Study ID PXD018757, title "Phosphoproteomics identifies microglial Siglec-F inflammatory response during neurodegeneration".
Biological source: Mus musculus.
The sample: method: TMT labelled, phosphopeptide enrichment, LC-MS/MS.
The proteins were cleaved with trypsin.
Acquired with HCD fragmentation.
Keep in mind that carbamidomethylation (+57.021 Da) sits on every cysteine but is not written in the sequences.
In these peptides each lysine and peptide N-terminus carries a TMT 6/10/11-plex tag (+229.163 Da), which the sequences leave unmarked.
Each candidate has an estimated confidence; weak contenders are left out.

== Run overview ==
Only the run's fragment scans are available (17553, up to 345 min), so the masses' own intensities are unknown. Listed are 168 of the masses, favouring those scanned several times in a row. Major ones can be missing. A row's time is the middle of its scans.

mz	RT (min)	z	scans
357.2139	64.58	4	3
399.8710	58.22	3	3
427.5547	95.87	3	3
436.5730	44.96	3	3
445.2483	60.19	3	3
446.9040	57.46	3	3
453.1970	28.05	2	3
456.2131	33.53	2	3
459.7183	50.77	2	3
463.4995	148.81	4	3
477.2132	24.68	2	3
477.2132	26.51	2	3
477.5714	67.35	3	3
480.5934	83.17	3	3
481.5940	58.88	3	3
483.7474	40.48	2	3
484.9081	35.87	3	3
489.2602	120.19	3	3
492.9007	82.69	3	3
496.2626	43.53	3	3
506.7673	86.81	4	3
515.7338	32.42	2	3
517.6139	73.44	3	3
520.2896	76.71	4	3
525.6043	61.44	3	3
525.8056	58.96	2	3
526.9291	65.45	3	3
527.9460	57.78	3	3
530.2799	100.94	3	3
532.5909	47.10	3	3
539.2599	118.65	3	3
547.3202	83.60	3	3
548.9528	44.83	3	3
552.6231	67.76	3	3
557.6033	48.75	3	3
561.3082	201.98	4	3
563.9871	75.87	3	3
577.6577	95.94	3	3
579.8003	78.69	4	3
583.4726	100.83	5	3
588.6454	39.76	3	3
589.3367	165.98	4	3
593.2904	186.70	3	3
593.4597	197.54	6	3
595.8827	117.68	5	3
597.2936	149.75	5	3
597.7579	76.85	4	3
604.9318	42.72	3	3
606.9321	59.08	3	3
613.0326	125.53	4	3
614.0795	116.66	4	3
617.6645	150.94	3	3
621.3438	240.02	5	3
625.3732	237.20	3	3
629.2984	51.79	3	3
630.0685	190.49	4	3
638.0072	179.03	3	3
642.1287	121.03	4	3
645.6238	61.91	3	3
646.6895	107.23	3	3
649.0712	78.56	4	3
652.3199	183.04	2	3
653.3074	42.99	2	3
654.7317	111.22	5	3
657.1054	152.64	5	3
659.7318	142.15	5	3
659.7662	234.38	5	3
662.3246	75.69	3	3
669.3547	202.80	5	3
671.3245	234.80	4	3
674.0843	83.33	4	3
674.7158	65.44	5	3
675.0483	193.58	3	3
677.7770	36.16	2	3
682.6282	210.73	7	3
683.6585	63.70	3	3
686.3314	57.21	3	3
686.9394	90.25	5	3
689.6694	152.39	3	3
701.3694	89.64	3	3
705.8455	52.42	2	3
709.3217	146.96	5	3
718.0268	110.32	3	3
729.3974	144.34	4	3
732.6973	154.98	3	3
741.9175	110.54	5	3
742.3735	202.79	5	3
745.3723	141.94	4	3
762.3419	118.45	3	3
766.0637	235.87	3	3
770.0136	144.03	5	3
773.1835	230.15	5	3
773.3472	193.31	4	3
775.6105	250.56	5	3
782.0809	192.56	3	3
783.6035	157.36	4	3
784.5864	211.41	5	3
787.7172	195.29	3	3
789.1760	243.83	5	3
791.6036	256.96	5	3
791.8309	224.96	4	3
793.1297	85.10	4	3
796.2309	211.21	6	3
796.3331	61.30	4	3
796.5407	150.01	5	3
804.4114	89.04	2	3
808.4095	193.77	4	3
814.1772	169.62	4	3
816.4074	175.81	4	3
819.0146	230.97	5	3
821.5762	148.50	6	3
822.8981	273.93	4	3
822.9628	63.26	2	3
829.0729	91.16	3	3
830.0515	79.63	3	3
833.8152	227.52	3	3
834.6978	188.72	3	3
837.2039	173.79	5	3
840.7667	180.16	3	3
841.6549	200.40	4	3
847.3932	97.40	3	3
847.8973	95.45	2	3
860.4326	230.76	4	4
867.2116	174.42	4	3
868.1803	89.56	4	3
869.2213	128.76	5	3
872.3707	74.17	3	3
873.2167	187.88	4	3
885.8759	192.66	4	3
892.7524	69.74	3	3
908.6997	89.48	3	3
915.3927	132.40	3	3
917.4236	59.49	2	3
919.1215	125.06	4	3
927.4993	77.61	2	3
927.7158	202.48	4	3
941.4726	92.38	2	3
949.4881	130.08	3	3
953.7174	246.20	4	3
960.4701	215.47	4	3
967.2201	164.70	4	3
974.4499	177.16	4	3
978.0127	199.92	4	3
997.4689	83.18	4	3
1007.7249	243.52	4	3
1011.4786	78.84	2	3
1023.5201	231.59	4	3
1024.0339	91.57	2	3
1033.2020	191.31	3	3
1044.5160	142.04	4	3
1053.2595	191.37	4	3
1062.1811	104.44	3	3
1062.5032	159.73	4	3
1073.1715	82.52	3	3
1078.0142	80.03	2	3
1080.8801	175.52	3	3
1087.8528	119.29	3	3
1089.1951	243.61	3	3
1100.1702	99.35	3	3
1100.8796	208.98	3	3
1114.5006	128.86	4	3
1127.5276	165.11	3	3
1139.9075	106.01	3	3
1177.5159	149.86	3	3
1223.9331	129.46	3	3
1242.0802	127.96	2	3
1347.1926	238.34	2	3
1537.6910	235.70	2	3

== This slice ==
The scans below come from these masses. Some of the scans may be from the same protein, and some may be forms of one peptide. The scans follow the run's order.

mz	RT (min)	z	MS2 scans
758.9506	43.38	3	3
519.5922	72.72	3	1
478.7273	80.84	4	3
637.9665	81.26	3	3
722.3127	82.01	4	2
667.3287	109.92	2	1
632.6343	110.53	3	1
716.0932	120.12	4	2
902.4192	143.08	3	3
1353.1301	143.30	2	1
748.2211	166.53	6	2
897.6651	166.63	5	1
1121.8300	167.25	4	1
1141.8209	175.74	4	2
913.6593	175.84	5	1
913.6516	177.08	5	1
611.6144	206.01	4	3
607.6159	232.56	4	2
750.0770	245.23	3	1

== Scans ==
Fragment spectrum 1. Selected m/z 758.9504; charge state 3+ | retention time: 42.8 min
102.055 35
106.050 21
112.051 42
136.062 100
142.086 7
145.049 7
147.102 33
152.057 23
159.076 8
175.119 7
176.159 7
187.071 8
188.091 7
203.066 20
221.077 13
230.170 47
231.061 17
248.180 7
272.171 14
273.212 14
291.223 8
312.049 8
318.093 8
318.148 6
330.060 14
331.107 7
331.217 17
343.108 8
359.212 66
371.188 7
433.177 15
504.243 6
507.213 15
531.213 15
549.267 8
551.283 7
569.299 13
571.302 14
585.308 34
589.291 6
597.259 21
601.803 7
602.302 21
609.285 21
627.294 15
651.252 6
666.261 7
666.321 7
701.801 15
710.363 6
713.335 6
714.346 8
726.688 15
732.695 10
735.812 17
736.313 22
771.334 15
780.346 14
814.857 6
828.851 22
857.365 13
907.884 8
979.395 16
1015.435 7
Identified fragments:
ion	m/z
y1	106.05
y2	221.08
b1	359.21
b3	585.31
b4	714.35
b7	1015.44
y2-H2O	203.07
y3-H2O	318.09
b11-H3PO4++	735.81
b12-H3PO4++	771.33
a1	331.22
imm(E)	102.06
intact tag	230.17
b11-H3PO4++ isotope	736.31
Peptide: EPEEGEDDRDS[+79.9663]ANGEDDS
ID confidence: 0.90

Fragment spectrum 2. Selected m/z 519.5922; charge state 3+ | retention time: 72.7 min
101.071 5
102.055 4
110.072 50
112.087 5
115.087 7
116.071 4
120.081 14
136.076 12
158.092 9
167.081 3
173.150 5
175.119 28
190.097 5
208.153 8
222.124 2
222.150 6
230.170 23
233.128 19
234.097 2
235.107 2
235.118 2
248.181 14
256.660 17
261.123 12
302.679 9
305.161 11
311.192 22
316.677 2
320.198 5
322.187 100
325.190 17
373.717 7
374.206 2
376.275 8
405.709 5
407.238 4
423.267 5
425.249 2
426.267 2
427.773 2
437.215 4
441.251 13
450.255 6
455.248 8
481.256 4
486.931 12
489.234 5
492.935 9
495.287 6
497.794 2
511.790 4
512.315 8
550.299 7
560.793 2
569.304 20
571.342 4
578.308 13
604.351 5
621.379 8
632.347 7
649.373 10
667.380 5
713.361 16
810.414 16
Identified fragments:
ion	m/z
y1	175.12
y2	322.19
y3	437.22
y4	550.30
y5	713.36
y6	810.41
y6++	405.71
b2++	222.15
y1-NH3	158.09
y2-NH3	305.16
b2-NH3	426.27
b3-H3PO4	512.32
b3-H3PO4++	256.66
b4-H3PO4	649.37
b4-H3PO4++	325.19
b5-H3PO4++	373.72
b6-H3PO4++	455.25
b7-H3PO4++	511.79
b8-H3PO4++	569.30
parent-H3PO4+++	486.93
internal-PY-CO	233.13
internal-HP	235.12
internal-PY	261.12
internal-PYI	374.21
internal-PYID	489.23
imm(H)	110.07
imm(R-NH3)	112.09
imm(F)	120.08
imm(Y)	136.08
intact tag	230.17
Peptide: RGS[+79.9663]HPYIDFR
ID confidence: 0.99

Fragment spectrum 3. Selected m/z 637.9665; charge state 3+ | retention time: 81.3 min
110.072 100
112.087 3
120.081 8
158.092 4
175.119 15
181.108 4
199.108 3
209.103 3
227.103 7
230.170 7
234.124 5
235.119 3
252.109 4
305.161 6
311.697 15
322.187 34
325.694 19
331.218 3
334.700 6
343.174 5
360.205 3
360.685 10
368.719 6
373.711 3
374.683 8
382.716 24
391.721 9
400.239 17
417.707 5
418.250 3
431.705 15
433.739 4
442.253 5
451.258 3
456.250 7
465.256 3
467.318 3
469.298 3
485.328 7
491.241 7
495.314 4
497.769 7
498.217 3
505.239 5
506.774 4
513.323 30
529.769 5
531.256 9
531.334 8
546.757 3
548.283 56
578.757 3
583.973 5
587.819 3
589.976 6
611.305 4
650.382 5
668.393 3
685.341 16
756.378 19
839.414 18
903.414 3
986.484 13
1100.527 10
Identified fragments:
ion	m/z
y1	175.12
y2	322.19
y4	548.28
y5	685.34
y5++	343.17
y6	756.38
y7	903.41
b1	331.22
b2	498.22
b3	611.31
b4++	374.68
b5++	431.71
b6++	505.24
b7++	578.76
y1-NH3	158.09
y2-NH3	305.16
y4-NH3	531.26
y7-CH4SO	839.41
y8-CH4SO	986.48
y9-CH4SO	1100.53
b2-H3PO4	400.24
b3-H3PO4	513.32
b4-H3PO4	650.38
b4-H3PO4++	325.69
b5-H3PO4++	382.72
b6-H3PO4++	456.25
b7-H3PO4++	529.77
internal-AH-CO	181.11
internal-PE-CO	199.11
internal-AH	209.10
internal-PE	227.10
internal-HP	235.12
internal-HN	252.11
imm(H)	110.07
imm(R-NH3)	112.09
imm(F)	120.08
intact tag	230.17
Peptide: TS[+79.9663]IHNFM[+15.9949]AHPEFR
ID confidence: 0.90
Other candidates: T[+79.9663]SIHNFM[+15.9949]AHPEFR, 0.05

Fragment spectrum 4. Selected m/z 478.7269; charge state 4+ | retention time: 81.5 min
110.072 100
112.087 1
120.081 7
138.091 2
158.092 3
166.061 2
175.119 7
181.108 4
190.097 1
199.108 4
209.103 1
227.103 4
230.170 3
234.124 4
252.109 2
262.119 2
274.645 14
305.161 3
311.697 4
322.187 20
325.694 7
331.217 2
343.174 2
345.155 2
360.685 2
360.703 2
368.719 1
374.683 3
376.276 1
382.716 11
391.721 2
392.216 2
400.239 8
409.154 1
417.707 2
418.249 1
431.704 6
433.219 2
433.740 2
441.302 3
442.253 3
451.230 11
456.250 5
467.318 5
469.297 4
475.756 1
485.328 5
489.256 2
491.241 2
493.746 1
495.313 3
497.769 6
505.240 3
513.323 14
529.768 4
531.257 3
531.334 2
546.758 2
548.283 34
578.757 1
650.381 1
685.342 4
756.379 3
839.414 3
The same neutral mass as scan 3, in a different charge state and at about the same time. Recurring here: scan 3's b6++, b7++, y1, y2, y4, y5, y5++ and y6.
Identified fragments:
ion	m/z
y1	175.12
y2	322.19
y3	451.23
y4	548.28
y4++	274.65
y5	685.34
y5++	343.17
y6	756.38
b1	331.22
b4++	374.68
b5++	431.70
b6++	505.24
b7++	578.76
y1-NH3	158.09
y2-NH3	305.16
y3-H2O	433.22
y4-NH3	531.26
y7-CH4SO	839.41
b2-H3PO4	400.24
b3-H3PO4	513.32
b4-H3PO4	650.38
b4-H3PO4++	325.69
b5-H3PO4++	382.72
b6-H3PO4++	456.25
b7-H3PO4++	529.77
internal-AH-CO	181.11
internal-PE-CO	199.11
internal-AH	209.10
internal-PE	227.10
internal-NF-CO	234.12
internal-HN	252.11
internal-NF	262.12
internal-NFM[+15.9949]	409.15
imm(H)	110.07
imm(R-NH3)	112.09
imm(F)	120.08
intact tag	230.17
Peptide: TS[+79.9663]IHNFM[+15.9949]AHPEFR
ID confidence: 0.95
Other candidates: T[+79.9663]SIHNFM[+15.9949]AHPEFR, 0.05

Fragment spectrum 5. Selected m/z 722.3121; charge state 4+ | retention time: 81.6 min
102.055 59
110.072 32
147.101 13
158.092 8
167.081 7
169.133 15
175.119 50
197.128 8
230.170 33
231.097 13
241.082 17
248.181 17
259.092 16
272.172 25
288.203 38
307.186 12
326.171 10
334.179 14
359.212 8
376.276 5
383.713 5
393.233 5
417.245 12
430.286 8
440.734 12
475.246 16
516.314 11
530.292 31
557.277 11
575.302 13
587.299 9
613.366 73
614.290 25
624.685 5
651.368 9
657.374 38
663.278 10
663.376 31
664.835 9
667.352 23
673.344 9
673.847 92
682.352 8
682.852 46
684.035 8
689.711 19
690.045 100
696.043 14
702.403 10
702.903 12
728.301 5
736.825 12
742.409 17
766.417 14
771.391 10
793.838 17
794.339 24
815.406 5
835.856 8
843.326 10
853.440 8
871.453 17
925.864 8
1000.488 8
Identified fragments:
ion	m/z
y1	175.12
y2	288.20
y3	417.25
y4	516.31
y5	613.37
y5++	307.19
y6	742.41
y7	871.45
y8	1000.49
b1	393.23
b2	530.29
b3	667.35
b3++	334.18
b4	766.42
b4++	383.71
b5++	440.73
b8++	663.28
y1-NH3	158.09
y7-H2O	853.44
b6-H3PO4++	475.25
b8-H3PO4++	614.29
b11-H3PO4++	793.84
internal-EPV	326.17
imm(E)	102.06
imm(H)	110.07
intact tag	230.17
b11-H3PO4++ isotope	794.34
Peptide: YHHVNS[+79.9663]YDEDDTTEEEPVEIR
ID confidence: 0.99

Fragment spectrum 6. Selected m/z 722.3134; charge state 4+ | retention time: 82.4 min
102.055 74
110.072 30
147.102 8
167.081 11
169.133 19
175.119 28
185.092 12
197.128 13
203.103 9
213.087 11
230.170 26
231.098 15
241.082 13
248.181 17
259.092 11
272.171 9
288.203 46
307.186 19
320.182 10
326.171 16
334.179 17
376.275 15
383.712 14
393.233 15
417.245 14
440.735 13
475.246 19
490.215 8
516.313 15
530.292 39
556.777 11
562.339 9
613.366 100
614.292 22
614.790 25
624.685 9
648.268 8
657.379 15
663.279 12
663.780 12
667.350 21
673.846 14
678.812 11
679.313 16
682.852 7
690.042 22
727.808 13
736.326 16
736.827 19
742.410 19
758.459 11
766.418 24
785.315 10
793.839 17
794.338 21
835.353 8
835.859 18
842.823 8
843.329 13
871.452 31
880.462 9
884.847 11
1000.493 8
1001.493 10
The same precursor as scan 5. The peaks in common include that scan's y2, y3, y4, y5, y5++, y6, y7 and y8.
Identified fragments:
ion	m/z
y1	175.12
y2	288.20
y3	417.25
y4	516.31
y5	613.37
y5++	307.19
y6	742.41
y7	871.45
y8	1000.49
b1	393.23
b2	530.29
b3	667.35
b3++	334.18
b4	766.42
b4++	383.71
b5	880.46
b5++	440.74
b8++	663.28
b10++	785.32
b11++	842.82
b6-H3PO4++	475.25
b7-H3PO4++	556.78
b8-H3PO4++	614.29
b9-H3PO4++	678.81
b10-H3PO4++	736.33
b11-H3PO4++	793.84
internal-PV-CO	169.13
internal-TT-H2O	185.09
internal-PV	197.13
internal-TT	203.10
internal-TE-H2O	213.09
internal-TE	231.10
internal-EE-H2O	241.08
internal-EE	259.09
internal-EPV	326.17
imm(E)	102.06
imm(H)	110.07
intact tag	230.17
b8-H3PO4++ isotope	614.79
b8++ isotope	663.78
b9-H3PO4++ isotope	679.31
b10-H3PO4++ isotope	736.83
b11-H3PO4++ isotope	794.34
b11++ isotope	843.33
y8 isotope	1001.49
Peptide: YHHVNS[+79.9663]YDEDDTTEEEPVEIR
ID confidence: 0.99

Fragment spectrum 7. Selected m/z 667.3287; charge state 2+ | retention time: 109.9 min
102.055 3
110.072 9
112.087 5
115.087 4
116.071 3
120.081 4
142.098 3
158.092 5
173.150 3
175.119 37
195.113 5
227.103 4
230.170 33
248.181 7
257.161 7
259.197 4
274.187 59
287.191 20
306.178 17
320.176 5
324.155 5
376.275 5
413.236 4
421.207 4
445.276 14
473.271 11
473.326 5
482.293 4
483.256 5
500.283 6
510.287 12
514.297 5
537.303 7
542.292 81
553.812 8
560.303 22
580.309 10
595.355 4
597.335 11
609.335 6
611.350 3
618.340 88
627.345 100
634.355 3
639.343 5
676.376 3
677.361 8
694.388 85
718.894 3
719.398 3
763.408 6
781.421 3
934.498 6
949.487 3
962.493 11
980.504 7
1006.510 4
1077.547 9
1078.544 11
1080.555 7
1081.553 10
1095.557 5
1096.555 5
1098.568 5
Identified fragments:
ion	m/z
y1	175.12
y2	274.19
y4	500.28
y5	597.34
y6	694.39
b1	287.19
b2	473.27
y1-NH3	158.09
y2-NH3	257.16
y4-NH3	483.26
y5-NH3	580.31
y6-H2O	676.38
y6-NH3	677.36
y7-H3PO4	763.41
y8-H3PO4	949.49
b3-H3PO4	542.29
b4-H3PO4	639.34
b7-H3PO4	962.49
a1	259.20
a2	445.28
parent-H3PO4++	618.34
internal-PP	195.11
internal-PE	227.10
internal-PPE	324.16
internal-PPPE	421.21
imm(E)	102.06
imm(R-NH3)	112.09
intact tag	230.17
Peptide: GWS[+79.9663]PPPEVR
ID confidence: 0.99

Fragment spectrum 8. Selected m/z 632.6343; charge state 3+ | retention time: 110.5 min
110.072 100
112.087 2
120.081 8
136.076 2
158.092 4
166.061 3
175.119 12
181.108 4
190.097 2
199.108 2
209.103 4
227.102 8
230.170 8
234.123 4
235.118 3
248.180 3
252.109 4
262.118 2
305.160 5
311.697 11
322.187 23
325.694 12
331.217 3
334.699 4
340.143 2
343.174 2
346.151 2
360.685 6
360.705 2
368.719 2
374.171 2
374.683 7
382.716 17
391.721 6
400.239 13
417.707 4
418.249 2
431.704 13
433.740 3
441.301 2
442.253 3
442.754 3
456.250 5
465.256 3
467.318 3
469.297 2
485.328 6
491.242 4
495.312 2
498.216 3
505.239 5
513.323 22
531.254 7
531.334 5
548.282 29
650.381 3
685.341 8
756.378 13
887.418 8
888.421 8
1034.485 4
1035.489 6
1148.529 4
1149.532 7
Relative to scan 3, this peptide measures about 16.00 Da lighter. The peaks in common include scan 3's b5++, b6++, y1, y2, y4, y5, y5++ and y6. Moved by the same mass: that scan's y7 to 887.42.
Identified fragments:
ion	m/z
y1	175.12
y2	322.19
y4	548.28
y5	685.34
y5++	343.17
y6	756.38
y7	887.42
y8	1034.49
y9	1148.53
b1	331.22
b2	498.22
b4++	374.68
b5++	431.70
b6++	505.24
y1-NH3	158.09
y2-NH3	305.16
y4-NH3	531.25
b2-H3PO4	400.24
b3-H3PO4	513.32
b4-H3PO4	650.38
b4-H3PO4++	325.69
b5-H3PO4++	382.72
b6-H3PO4++	456.25
internal-AH-CO	181.11
internal-PE-CO	199.11
internal-AH	209.10
internal-PE	227.10
internal-NF-CO	234.12
internal-HP	235.12
internal-HN	252.11
internal-NF	262.12
internal-MAH	340.14
internal-PEF	374.17
imm(H)	110.07
imm(R-NH3)	112.09
imm(F)	120.08
intact tag	230.17
y7 isotope	888.42
Peptide: TS[+79.9663]IHNFMAHPEFR
ID confidence: 0.95

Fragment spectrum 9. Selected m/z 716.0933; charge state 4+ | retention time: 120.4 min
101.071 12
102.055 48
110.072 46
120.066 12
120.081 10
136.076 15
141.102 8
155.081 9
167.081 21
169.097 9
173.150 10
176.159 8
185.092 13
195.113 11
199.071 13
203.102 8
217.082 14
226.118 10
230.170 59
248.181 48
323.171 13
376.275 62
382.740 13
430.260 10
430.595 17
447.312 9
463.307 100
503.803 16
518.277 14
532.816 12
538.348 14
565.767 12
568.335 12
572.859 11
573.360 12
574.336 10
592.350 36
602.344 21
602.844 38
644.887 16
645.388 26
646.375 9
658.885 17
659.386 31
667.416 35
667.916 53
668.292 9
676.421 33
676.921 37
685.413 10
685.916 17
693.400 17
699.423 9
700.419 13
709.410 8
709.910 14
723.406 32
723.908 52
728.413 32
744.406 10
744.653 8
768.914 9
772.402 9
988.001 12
Identified fragments:
ion	m/z
y1	376.28
y2	463.31
y3	592.35
y4	693.40
b4++	382.74
b6++	503.80
b11++	772.40
y3-H2O	574.34
b9-H3PO4++	602.34
b10-H3PO4++	658.89
b11-H3PO4++	723.41
imm(Q)	101.07
imm(E)	102.06
imm(H)	110.07
intact tag	230.17
b11-H3PO4++ isotope	723.91
Peptide: RQLHIEGAS[+79.9663]LELS[+79.9663]DDDTESK
ID confidence: 0.90

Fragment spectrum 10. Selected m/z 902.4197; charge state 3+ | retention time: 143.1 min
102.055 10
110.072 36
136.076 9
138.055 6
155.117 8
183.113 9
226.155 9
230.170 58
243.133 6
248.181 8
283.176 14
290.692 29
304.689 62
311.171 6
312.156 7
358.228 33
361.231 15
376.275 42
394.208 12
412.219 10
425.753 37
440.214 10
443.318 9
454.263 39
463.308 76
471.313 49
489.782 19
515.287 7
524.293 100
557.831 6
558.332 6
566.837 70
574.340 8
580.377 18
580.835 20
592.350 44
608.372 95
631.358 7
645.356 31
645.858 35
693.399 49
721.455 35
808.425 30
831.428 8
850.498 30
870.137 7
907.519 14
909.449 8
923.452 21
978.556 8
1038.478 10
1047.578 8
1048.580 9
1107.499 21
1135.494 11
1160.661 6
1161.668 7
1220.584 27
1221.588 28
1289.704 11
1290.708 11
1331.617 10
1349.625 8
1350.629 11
Compared with scan 9, this peptide measures about 156.11 Da lighter. Shared peaks include scan 9's y1, y2, y3 and y4. Shifted by that mass, divided by the ion's charge: that scan's b4++ to 304.69 (b3++ here), b6++ to 425.75 (b5++ here).
Identified fragments:
ion	m/z
y1	376.28
y2	463.31
y3	592.35
y4	693.40
y5	808.43
y6	923.45
y7	1038.48
b1	358.23
b2	471.31
b3	608.37
b3++	304.69
b4	721.46
b4++	361.23
b5	850.50
b5++	425.75
b6	907.52
b6++	454.26
b7	978.56
b7++	489.78
y3-H2O	574.34
y8-H3PO4	1107.50
y9-H3PO4	1220.58
y10-H3PO4	1349.63
b8-H3PO4	1047.58
b8-H3PO4++	524.29
b9-H3PO4	1160.66
b9-H3PO4++	580.84
b10-H3PO4	1289.70
b10-H3PO4++	645.36
a2	443.32
a3	580.38
internal-IE	243.13
imm(E)	102.06
imm(H)	110.07
intact tag	230.17
b10-H3PO4++ isotope	645.86
b8-H3PO4 isotope	1048.58
b9-H3PO4 isotope	1161.67
y9-H3PO4 isotope	1221.59
b10-H3PO4 isotope	1290.71
y10-H3PO4 isotope	1350.63
Peptide: QLHIEGAS[+79.9663]LELS[+79.9663]DDDTESK
ID confidence: 0.99

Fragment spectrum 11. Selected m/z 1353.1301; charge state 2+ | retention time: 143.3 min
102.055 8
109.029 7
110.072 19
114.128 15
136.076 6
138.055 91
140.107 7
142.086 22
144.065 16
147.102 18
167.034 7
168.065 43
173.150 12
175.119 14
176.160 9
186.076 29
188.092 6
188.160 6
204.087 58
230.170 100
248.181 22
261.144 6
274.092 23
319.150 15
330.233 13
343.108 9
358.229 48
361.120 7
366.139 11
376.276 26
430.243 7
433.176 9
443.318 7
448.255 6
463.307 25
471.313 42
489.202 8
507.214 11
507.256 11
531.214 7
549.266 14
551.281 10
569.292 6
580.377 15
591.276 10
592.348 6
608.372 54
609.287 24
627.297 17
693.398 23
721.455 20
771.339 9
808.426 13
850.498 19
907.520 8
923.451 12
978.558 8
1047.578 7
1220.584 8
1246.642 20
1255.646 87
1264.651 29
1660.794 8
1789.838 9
Same neutral mass as scan 10, at another charge and at about the same time. Recurring here: scan 10's b6, b7, y1, y2, y3, y4, y5 and y6.
Identified fragments:
ion	m/z
y1	376.28
y2	463.31
y3	592.35
y4	693.40
y5	808.43
y6	923.45
b1	358.23
b2	471.31
b3	608.37
b4	721.46
b5	850.50
b6	907.52
b7	978.56
y9-H3PO4	1220.58
b8-H3PO4	1047.58
a1	330.23
a2	443.32
a3	580.38
imm(E)	102.06
imm(H)	110.07
intact tag	230.17
Peptide: QLHIEGAS[+79.9663]LELS[+79.9663]DDDTESK
ID confidence: 0.99

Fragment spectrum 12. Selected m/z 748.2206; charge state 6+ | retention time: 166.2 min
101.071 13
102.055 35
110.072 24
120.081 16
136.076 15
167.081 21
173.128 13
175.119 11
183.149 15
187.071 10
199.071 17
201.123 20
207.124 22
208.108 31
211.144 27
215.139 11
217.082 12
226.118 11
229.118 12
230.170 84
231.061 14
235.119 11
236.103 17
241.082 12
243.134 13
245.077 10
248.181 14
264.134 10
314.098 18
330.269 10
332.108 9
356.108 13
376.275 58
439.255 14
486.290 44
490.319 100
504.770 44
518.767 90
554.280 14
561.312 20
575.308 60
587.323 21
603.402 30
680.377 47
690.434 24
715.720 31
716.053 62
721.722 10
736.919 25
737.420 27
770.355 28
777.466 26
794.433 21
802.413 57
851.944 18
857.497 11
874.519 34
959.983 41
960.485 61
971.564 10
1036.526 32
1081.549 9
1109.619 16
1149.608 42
Identified fragments:
ion	m/z
y1	376.28
y2	490.32
y3	603.40
y4	690.43
y5	777.47
y6	874.52
y7	971.56
y7++	486.29
b3	587.32
b5	802.41
b7	1036.53
b7++	518.77
b8	1149.61
b8++	575.31
b10++	680.38
b11++	736.92
b12++	794.43
b13++	851.94
b15++	959.98
y6-NH3	857.50
internal-SL-CO	173.13
internal-IP-CO	183.15
internal-DA	187.07
internal-DT-H2O	199.07
internal-SL	201.12
internal-PH-CO	207.12
internal-IP	211.14
internal-LE-CO	215.14
internal-DT	217.08
internal-QP	226.12
internal-ID	229.12
internal-DD	231.06
internal-PH	235.12
internal-LE	243.13
internal-ED	245.08
internal-EDS-H2O	314.10
internal-EDS	332.11
internal-PLID	439.26
internal-PLIDD	554.28
imm(Q)	101.07
imm(E)	102.06
imm(H)	110.07
intact tag	230.17
b11++ isotope	737.42
b15++ isotope	960.49
Peptide: IEDSQPHIPLIDDTDLEEDAALKQNSS[+79.9663]PPSSLNK
ID confidence: 0.75
Other candidates: IEDSQPHIPLIDDTDLEEDAALKQNS[+79.9663]SPPSSLNK, 0.15

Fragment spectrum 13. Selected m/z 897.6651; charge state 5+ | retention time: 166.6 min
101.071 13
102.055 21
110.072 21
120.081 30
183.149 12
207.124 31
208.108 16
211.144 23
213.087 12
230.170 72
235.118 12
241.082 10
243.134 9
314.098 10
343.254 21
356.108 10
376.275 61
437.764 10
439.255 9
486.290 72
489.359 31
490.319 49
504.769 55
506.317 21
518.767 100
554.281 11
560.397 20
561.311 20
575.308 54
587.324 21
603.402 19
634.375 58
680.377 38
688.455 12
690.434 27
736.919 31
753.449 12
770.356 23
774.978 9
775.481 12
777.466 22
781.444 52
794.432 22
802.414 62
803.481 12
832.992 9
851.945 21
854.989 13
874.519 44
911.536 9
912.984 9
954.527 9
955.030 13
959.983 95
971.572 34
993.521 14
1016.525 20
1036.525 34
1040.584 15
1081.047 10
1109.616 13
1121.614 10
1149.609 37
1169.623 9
Identified fragments:
ion	m/z
y1	376.28
y2	490.32
y3	603.40
y4	690.43
y5	777.47
y6	874.52
y6++	437.76
y7	971.57
y7++	486.29
y12++	912.98
b1	343.25
b3	587.32
b5	802.41
b7	1036.53
b7++	518.77
b8	1149.61
b8++	575.31
b10++	680.38
b11++	736.92
b12++	794.43
b13++	851.95
b15++	959.98
b16++	1016.53
b17++	1081.05
a8	1121.61
internal-IP-CO	183.15
internal-PH-CO	207.12
internal-IP	211.14
internal-PH	235.12
internal-LE	243.13
internal-PLID	439.26
internal-PLIDD	554.28
imm(Q)	101.07
imm(E)	102.06
imm(H)	110.07
intact tag	230.17
Peptide: IEDSQPHIPLIDDTDLEEDAALKQNSS[+79.9663]PPSSLNK
ID confidence: 0.90
Other candidates: IEDSQPHIPLIDDTDLEEDAALKQNS[+79.9663]SPPSSLNK, 0.05

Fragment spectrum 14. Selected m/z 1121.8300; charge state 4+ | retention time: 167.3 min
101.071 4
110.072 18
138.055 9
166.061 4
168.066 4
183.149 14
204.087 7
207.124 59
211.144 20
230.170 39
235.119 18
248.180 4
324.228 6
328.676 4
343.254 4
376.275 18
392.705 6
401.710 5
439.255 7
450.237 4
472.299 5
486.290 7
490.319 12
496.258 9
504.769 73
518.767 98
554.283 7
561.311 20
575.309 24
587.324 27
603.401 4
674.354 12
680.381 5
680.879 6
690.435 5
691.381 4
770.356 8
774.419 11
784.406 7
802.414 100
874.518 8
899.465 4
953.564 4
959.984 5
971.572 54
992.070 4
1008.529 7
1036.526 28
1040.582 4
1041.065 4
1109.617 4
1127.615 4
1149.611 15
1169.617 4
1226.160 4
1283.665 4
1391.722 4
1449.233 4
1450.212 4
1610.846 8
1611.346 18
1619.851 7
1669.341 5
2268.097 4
The same neutral mass as scan 13, in a different charge state. Recurring here: scan 13's b15++, y1, y2, y3, y4, y6, y7 and y7++.
Identified fragments:
ion	m/z
y1	376.28
y2	490.32
y3	603.40
y4	690.44
y6	874.52
y7	971.57
y7++	486.29
y19++	1283.67
b1	343.25
b2	472.30
b3	587.32
b4	674.35
b5	802.41
b6	899.47
b7	1036.53
b7++	518.77
b8	1149.61
b8++	575.31
b10++	680.38
b15++	959.98
y7-H2O	953.56
y9-H3PO4	1127.62
b5-H2O	784.41
a5	774.42
a7	1008.53
internal-IP-CO	183.15
internal-PH-CO	207.12
internal-IP	211.14
internal-PH	235.12
internal-IPL	324.23
internal-PLID	439.26
internal-PLIDD	554.28
imm(Q)	101.07
imm(H)	110.07
intact tag	230.17
b10++ isotope	680.88
Peptide: IEDSQPHIPLIDDTDLEEDAALKQNSS[+79.9663]PPSSLNK
ID confidence: 0.90
Other candidates: IEDSQPHIPLIDDTDLEEDAALKQNS[+79.9663]SPPSSLNK, 0.05

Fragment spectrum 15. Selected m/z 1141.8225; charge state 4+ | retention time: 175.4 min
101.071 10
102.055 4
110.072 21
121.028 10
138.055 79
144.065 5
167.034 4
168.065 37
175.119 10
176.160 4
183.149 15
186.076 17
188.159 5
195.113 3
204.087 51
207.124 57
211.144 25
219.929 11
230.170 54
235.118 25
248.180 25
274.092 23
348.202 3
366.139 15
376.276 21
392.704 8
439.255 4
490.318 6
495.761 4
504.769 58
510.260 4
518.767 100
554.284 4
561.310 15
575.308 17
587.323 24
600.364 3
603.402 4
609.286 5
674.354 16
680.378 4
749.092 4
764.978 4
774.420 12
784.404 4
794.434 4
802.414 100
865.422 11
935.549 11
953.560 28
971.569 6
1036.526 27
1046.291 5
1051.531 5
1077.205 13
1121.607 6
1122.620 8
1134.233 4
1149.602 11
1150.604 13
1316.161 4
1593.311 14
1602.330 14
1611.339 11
Identified fragments:
ion	m/z
y1	376.28
y2	490.32
y3	603.40
y7	1051.53
b3	587.32
b4	674.35
b5	802.41
b7	1036.53
b7++	518.77
b8	1149.60
b8++	575.31
b10++	680.38
b12++	794.43
y7-H3PO4	953.56
b5-H2O	784.40
a5	774.42
internal-PHI	348.20
internal-PLID	439.26
internal-PLIDD	554.28
internal-KQN	600.36
imm(Q)	101.07
imm(E)	102.06
imm(H)	110.07
intact tag	230.17
b8 isotope	1150.60
Peptide: IEDSQPHIPLIDDTDLEEDAALKQNSS[+79.9663]PPSS[+79.9663]LNK
ID confidence: 0.35
Other candidates: IEDSQPHIPLIDDTDLEEDAALKQNSS[+79.9663]PPS[+79.9663]SLNK, 0.20; IEDSQPHIPLIDDTDLEEDAALKQNS[+79.9663]SPPSS[+79.9663]LNK, 0.10; IEDSQPHIPLIDDT[+79.9663]DLEEDAALKQNSSPPSS[+79.9663]LNK, 0.05; anything else, 0.30

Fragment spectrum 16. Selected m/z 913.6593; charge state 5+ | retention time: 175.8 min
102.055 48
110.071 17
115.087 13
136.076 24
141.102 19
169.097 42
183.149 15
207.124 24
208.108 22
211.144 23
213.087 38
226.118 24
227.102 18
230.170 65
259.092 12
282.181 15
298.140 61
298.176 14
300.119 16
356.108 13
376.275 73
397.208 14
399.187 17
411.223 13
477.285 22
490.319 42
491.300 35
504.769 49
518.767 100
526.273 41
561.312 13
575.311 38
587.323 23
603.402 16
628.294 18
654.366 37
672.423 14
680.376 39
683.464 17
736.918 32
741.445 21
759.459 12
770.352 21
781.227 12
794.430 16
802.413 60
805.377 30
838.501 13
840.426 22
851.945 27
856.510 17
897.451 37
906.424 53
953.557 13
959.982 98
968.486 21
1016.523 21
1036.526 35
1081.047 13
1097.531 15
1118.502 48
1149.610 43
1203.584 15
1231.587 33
Compared with scan 14, the neutral mass is about 79.97 Da heavier. Shared peaks include that scan's b7++, b8, b8++, b10++, b15++, y1, y2 and y3. Shifted by that mass, divided by the ion's charge: scan 14's y7++ to 526.27.
Identified fragments:
ion	m/z
y1	376.28
y2	490.32
y3	603.40
y7++	526.27
b3	587.32
b5	802.41
b7	1036.53
b7++	518.77
b8	1149.61
b8++	575.31
b10++	680.38
b11++	736.92
b12++	794.43
b13++	851.95
b15++	959.98
b16++	1016.52
b17++	1081.05
y4-H3PO4	672.42
y5-H3PO4	759.46
y6-H3PO4	856.51
y7-H3PO4	953.56
y7-H3PO4++	477.29
internal-IP-CO	183.15
internal-IP	211.14
internal-QP	226.12
internal-EE	259.09
imm(E)	102.06
imm(H)	110.07
intact tag	230.17
Peptide: IEDSQPHIPLIDDTDLEEDAALKQNSS[+79.9663]PPSS[+79.9663]LNK
ID confidence: 0.70
Other candidates: IEDSQPHIPLIDDTDLEEDAALKQNS[+79.9663]SPPSS[+79.9663]LNK, 0.15; IEDSQPHIPLIDDTDLEEDAALKQNSS[+79.9663]PPS[+79.9663]SLNK, 0.10

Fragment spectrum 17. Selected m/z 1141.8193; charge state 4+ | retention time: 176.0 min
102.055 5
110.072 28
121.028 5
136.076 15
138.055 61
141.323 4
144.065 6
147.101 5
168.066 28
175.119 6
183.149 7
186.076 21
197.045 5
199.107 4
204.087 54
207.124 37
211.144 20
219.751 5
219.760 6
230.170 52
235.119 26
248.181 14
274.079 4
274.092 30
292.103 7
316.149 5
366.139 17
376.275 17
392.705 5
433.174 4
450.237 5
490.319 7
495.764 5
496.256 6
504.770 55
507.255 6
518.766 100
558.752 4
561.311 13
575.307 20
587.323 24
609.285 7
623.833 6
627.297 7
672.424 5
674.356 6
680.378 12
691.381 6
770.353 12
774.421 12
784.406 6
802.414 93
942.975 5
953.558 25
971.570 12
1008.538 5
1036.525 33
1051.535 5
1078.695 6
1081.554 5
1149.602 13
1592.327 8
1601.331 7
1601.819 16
Identified fragments:
ion	m/z
y1	376.28
y2	490.32
y7	1051.54
b3	587.32
b4	674.36
b5	802.41
b7	1036.53
b7++	518.77
b8	1149.60
b8++	575.31
b9++	623.83
b10++	680.38
y4-H3PO4	672.42
y7-H3PO4	953.56
b5-H2O	784.41
a5	774.42
imm(E)	102.06
imm(H)	110.07
intact tag	230.17
Peptide: IEDSQPHIPLIDDTDLEEDAALKQNSS[+79.9663]PPSS[+79.9663]LNK
ID confidence: 0.50
Other candidates: IEDSQPHIPLIDDTDLEEDAALKQNS[+79.9663]SPPSS[+79.9663]LNK, 0.10; IEDSQPHIPLIDDT[+79.9663]DLEEDAALKQNSSPPSS[+79.9663]LNK, 0.10; IEDSQPHIPLIDDTDLEEDAALKQNSS[+79.9663]PPS[+79.9663]SLNK, 0.10; anything else, 0.20

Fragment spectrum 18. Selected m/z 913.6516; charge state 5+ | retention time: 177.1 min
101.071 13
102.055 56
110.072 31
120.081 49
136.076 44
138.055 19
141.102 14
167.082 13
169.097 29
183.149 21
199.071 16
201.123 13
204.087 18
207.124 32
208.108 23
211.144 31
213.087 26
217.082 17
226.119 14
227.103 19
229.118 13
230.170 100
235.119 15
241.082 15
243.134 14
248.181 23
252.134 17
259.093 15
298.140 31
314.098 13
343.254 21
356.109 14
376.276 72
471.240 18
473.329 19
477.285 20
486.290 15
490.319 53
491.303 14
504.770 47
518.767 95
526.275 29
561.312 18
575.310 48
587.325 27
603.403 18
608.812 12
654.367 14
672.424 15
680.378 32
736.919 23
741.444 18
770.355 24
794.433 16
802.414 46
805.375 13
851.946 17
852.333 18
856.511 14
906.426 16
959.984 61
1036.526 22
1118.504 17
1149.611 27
Relative to scan 14, the neutral mass is about 79.93 Da heavier. The peaks in common include scan 14's b7++, b8, b8++, b10++, b15++, y1, y2 and y3.
Identified fragments:
ion	m/z
y1	376.28
y2	490.32
y3	603.40
y7++	526.28
b1	343.25
b3	587.33
b5	802.41
b7	1036.53
b7++	518.77
b8	1149.61
b8++	575.31
b10++	680.38
b11++	736.92
b12++	794.43
b13++	851.95
b15++	959.98
y4-H3PO4	672.42
y6-H3PO4	856.51
y7-H3PO4++	477.29
internal-IP-CO	183.15
internal-DT-H2O	199.07
internal-ID-CO	201.12
internal-PH-CO	207.12
internal-IP	211.14
internal-DT	217.08
internal-QP	226.12
internal-ID	229.12
internal-PH	235.12
internal-EE-H2O	241.08
internal-LE	243.13
internal-EE	259.09
imm(Q)	101.07
imm(E)	102.06
imm(H)	110.07
intact tag	230.17
Peptide: IEDSQPHIPLIDDTDLEEDAALKQNSS[+79.9663]PPSS[+79.9663]LNK
ID confidence: 0.65
Other candidates: IEDSQPHIPLIDDTDLEEDAALKQNS[+79.9663]SPPSS[+79.9663]LNK, 0.15; IEDSQPHIPLIDDTDLEEDAALKQNSS[+79.9663]PPS[+79.9663]SLNK, 0.10; anything else, 0.10

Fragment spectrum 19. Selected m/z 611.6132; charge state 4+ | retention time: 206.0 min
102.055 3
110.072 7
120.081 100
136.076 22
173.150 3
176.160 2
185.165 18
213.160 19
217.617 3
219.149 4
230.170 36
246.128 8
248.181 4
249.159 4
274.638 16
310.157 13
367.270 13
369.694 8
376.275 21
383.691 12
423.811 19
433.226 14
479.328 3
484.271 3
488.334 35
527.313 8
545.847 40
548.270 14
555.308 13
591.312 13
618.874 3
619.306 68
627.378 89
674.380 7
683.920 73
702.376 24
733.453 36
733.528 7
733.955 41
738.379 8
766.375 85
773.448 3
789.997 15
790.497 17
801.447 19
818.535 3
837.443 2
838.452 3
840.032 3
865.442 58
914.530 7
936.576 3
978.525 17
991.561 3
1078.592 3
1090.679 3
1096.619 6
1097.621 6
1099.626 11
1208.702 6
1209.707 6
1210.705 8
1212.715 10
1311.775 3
Identified fragments:
ion	m/z
y1	376.28
y2	733.53
y2++	367.27
y3++	423.81
y4++	488.33
y5	1090.68
y5++	545.85
y6++	627.38
y7++	683.92
y8++	733.45
y9++	790.00
b4	548.27
b5	619.31
b6	766.38
b7	865.44
b8	978.53
y4-H2O++	479.33
b4-CH4SO	484.27
b5-CH4SO	555.31
b6-CH4SO	702.38
b7-CH4SO	801.45
b8-CH4SO	914.53
a5	591.31
a6	738.38
a7	837.44
internal-VL-CO	185.17
internal-VL	213.16
imm(E)	102.06
imm(F)	120.08
imm(Y)	136.08
intact tag	230.17
y8++ isotope	733.96
y9++ isotope	790.50
Peptide: GM[+15.9949]GGAFVLVLYDEIKK
ID confidence: 0.99

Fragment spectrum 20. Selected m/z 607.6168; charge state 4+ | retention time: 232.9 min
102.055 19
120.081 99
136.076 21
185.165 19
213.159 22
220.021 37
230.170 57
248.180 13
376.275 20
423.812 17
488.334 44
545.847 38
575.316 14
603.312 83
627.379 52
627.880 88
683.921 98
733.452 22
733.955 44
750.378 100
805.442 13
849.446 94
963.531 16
Compared with scan 19, this peptide measures about 15.99 Da lighter. Recurring here: that scan's y1, y3++, y4++, y5++, y6++, y7++ and y8++. Shifted by that mass: scan 19's b5 to 603.31, b6 to 750.38, b7 to 849.45.
Identified fragments:
ion	m/z
y1	376.28
y3++	423.81
y4++	488.33
y5++	545.85
y6++	627.38
y7++	683.92
y8++	733.45
b5	603.31
b6	750.38
b7	849.45
a5	575.32
internal-VL-CO	185.17
internal-VL	213.16
imm(E)	102.06
imm(F)	120.08
imm(Y)	136.08
intact tag	230.17
Peptide: GMGGAFVLVLYDEIKK
ID confidence: 0.99

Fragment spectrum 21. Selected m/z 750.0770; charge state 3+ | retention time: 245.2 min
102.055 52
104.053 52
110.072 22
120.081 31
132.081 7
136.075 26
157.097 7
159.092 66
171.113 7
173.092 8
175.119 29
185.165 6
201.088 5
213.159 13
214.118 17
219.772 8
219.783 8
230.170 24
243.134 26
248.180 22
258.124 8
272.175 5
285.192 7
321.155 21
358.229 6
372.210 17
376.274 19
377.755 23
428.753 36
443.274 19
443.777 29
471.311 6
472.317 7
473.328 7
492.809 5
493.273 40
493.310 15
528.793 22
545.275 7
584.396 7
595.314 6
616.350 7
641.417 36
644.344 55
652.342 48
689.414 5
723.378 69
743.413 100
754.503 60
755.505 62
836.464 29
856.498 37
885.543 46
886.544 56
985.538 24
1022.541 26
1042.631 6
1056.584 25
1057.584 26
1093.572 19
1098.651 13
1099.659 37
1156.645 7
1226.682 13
Identified fragments:
ion	m/z
y1	175.12
y5	595.31
y6	652.34
y7	723.38
y8	836.46
y9	1022.54
y10	1093.57
b3	545.28
b4	644.34
b5	743.41
b6	856.50
b7	985.54
b8	1056.58
b10	1226.68
y2-NH3	321.16
a4	616.35
imm(E)	102.06
imm(Y)	136.08
imm(W)	159.09
intact tag	230.17
b8 isotope	1057.58
Peptide: EEGVVLEAVAWLAGGTVYR
ID confidence: 0.99

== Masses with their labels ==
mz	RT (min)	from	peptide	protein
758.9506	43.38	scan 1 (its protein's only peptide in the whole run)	EPEEGEDDRDS[+79.9663]ANGEDDS	Hnrnpc (rests on one peptide)
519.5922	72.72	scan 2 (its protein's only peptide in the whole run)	RGS[+79.9663]HPYIDFR	Pde7a (rests on one peptide)
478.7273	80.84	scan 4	TS[+79.9663]IHNFM[+15.9949]AHPEFR (site uncertain)	Atp2b2
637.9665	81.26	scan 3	TS[+79.9663]IHNFM[+15.9949]AHPEFR (site uncertain)	Atp2b2
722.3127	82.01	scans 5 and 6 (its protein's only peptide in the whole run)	YHHVNS[+79.9663]YDEDDTTEEEPVEIR	Mast1 (rests on one peptide)
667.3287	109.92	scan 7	GWS[+79.9663]PPPEVR	Acss2
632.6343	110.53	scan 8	TS[+79.9663]IHNFMAHPEFR	Atp2b2
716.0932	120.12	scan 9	RQLHIEGAS[+79.9663]LELS[+79.9663]DDDTESK	Myh10
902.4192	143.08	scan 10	QLHIEGAS[+79.9663]LELS[+79.9663]DDDTESK	Myh10
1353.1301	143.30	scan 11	QLHIEGAS[+79.9663]LELS[+79.9663]DDDTESK	Myh10
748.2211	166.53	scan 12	IEDSQPHIPLIDDTDLEEDAALKQNSS[+79.9663]PPSSLNK (site uncertain)	Atp2b2
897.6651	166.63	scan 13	IEDSQPHIPLIDDTDLEEDAALKQNSS[+79.9663]PPSSLNK (site uncertain)	Atp2b2
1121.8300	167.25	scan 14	IEDSQPHIPLIDDTDLEEDAALKQNSS[+79.9663]PPSSLNK (site uncertain)	Atp2b2
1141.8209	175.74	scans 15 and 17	IEDSQPHIPLIDDTDLEEDAALKQNSS[+79.9663]PPSS[+79.9663]LNK (only a guess)	Atp2b2, if the peptide is right
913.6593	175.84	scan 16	IEDSQPHIPLIDDTDLEEDAALKQNSS[+79.9663]PPSS[+79.9663]LNK (site uncertain)	Atp2b2
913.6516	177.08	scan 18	IEDSQPHIPLIDDTDLEEDAALKQNSS[+79.9663]PPSS[+79.9663]LNK (site uncertain)	Atp2b2
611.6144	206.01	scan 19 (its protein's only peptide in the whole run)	GM[+15.9949]GGAFVLVLYDEIKK	Slc25a4 (or a close relative) (rests on one peptide)
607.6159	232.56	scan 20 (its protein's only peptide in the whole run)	GMGGAFVLVLYDEIKK	Slc25a4 (or a close relative) (rests on one peptide)
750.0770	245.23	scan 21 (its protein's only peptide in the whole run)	EEGVVLEAVAWLAGGTVYR	Igsf8 (rests on one peptide)

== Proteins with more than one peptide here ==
- Scans 3, 4, 8, 12, 13, 14, 16 and 18: 2 peptides of Plasma membrane calcium-transporting ATPase 2 (Atp2b2, Q9R0K7). These scans cover residues 1117-1163 of its 1198 residues. Scans 15 and 17 may belong here too.
- Scans 9, 10 and 11: 2 peptides of Myosin-10 (Myh10, Q61879). These scans cover residues 1944-1963 of its 1976 residues.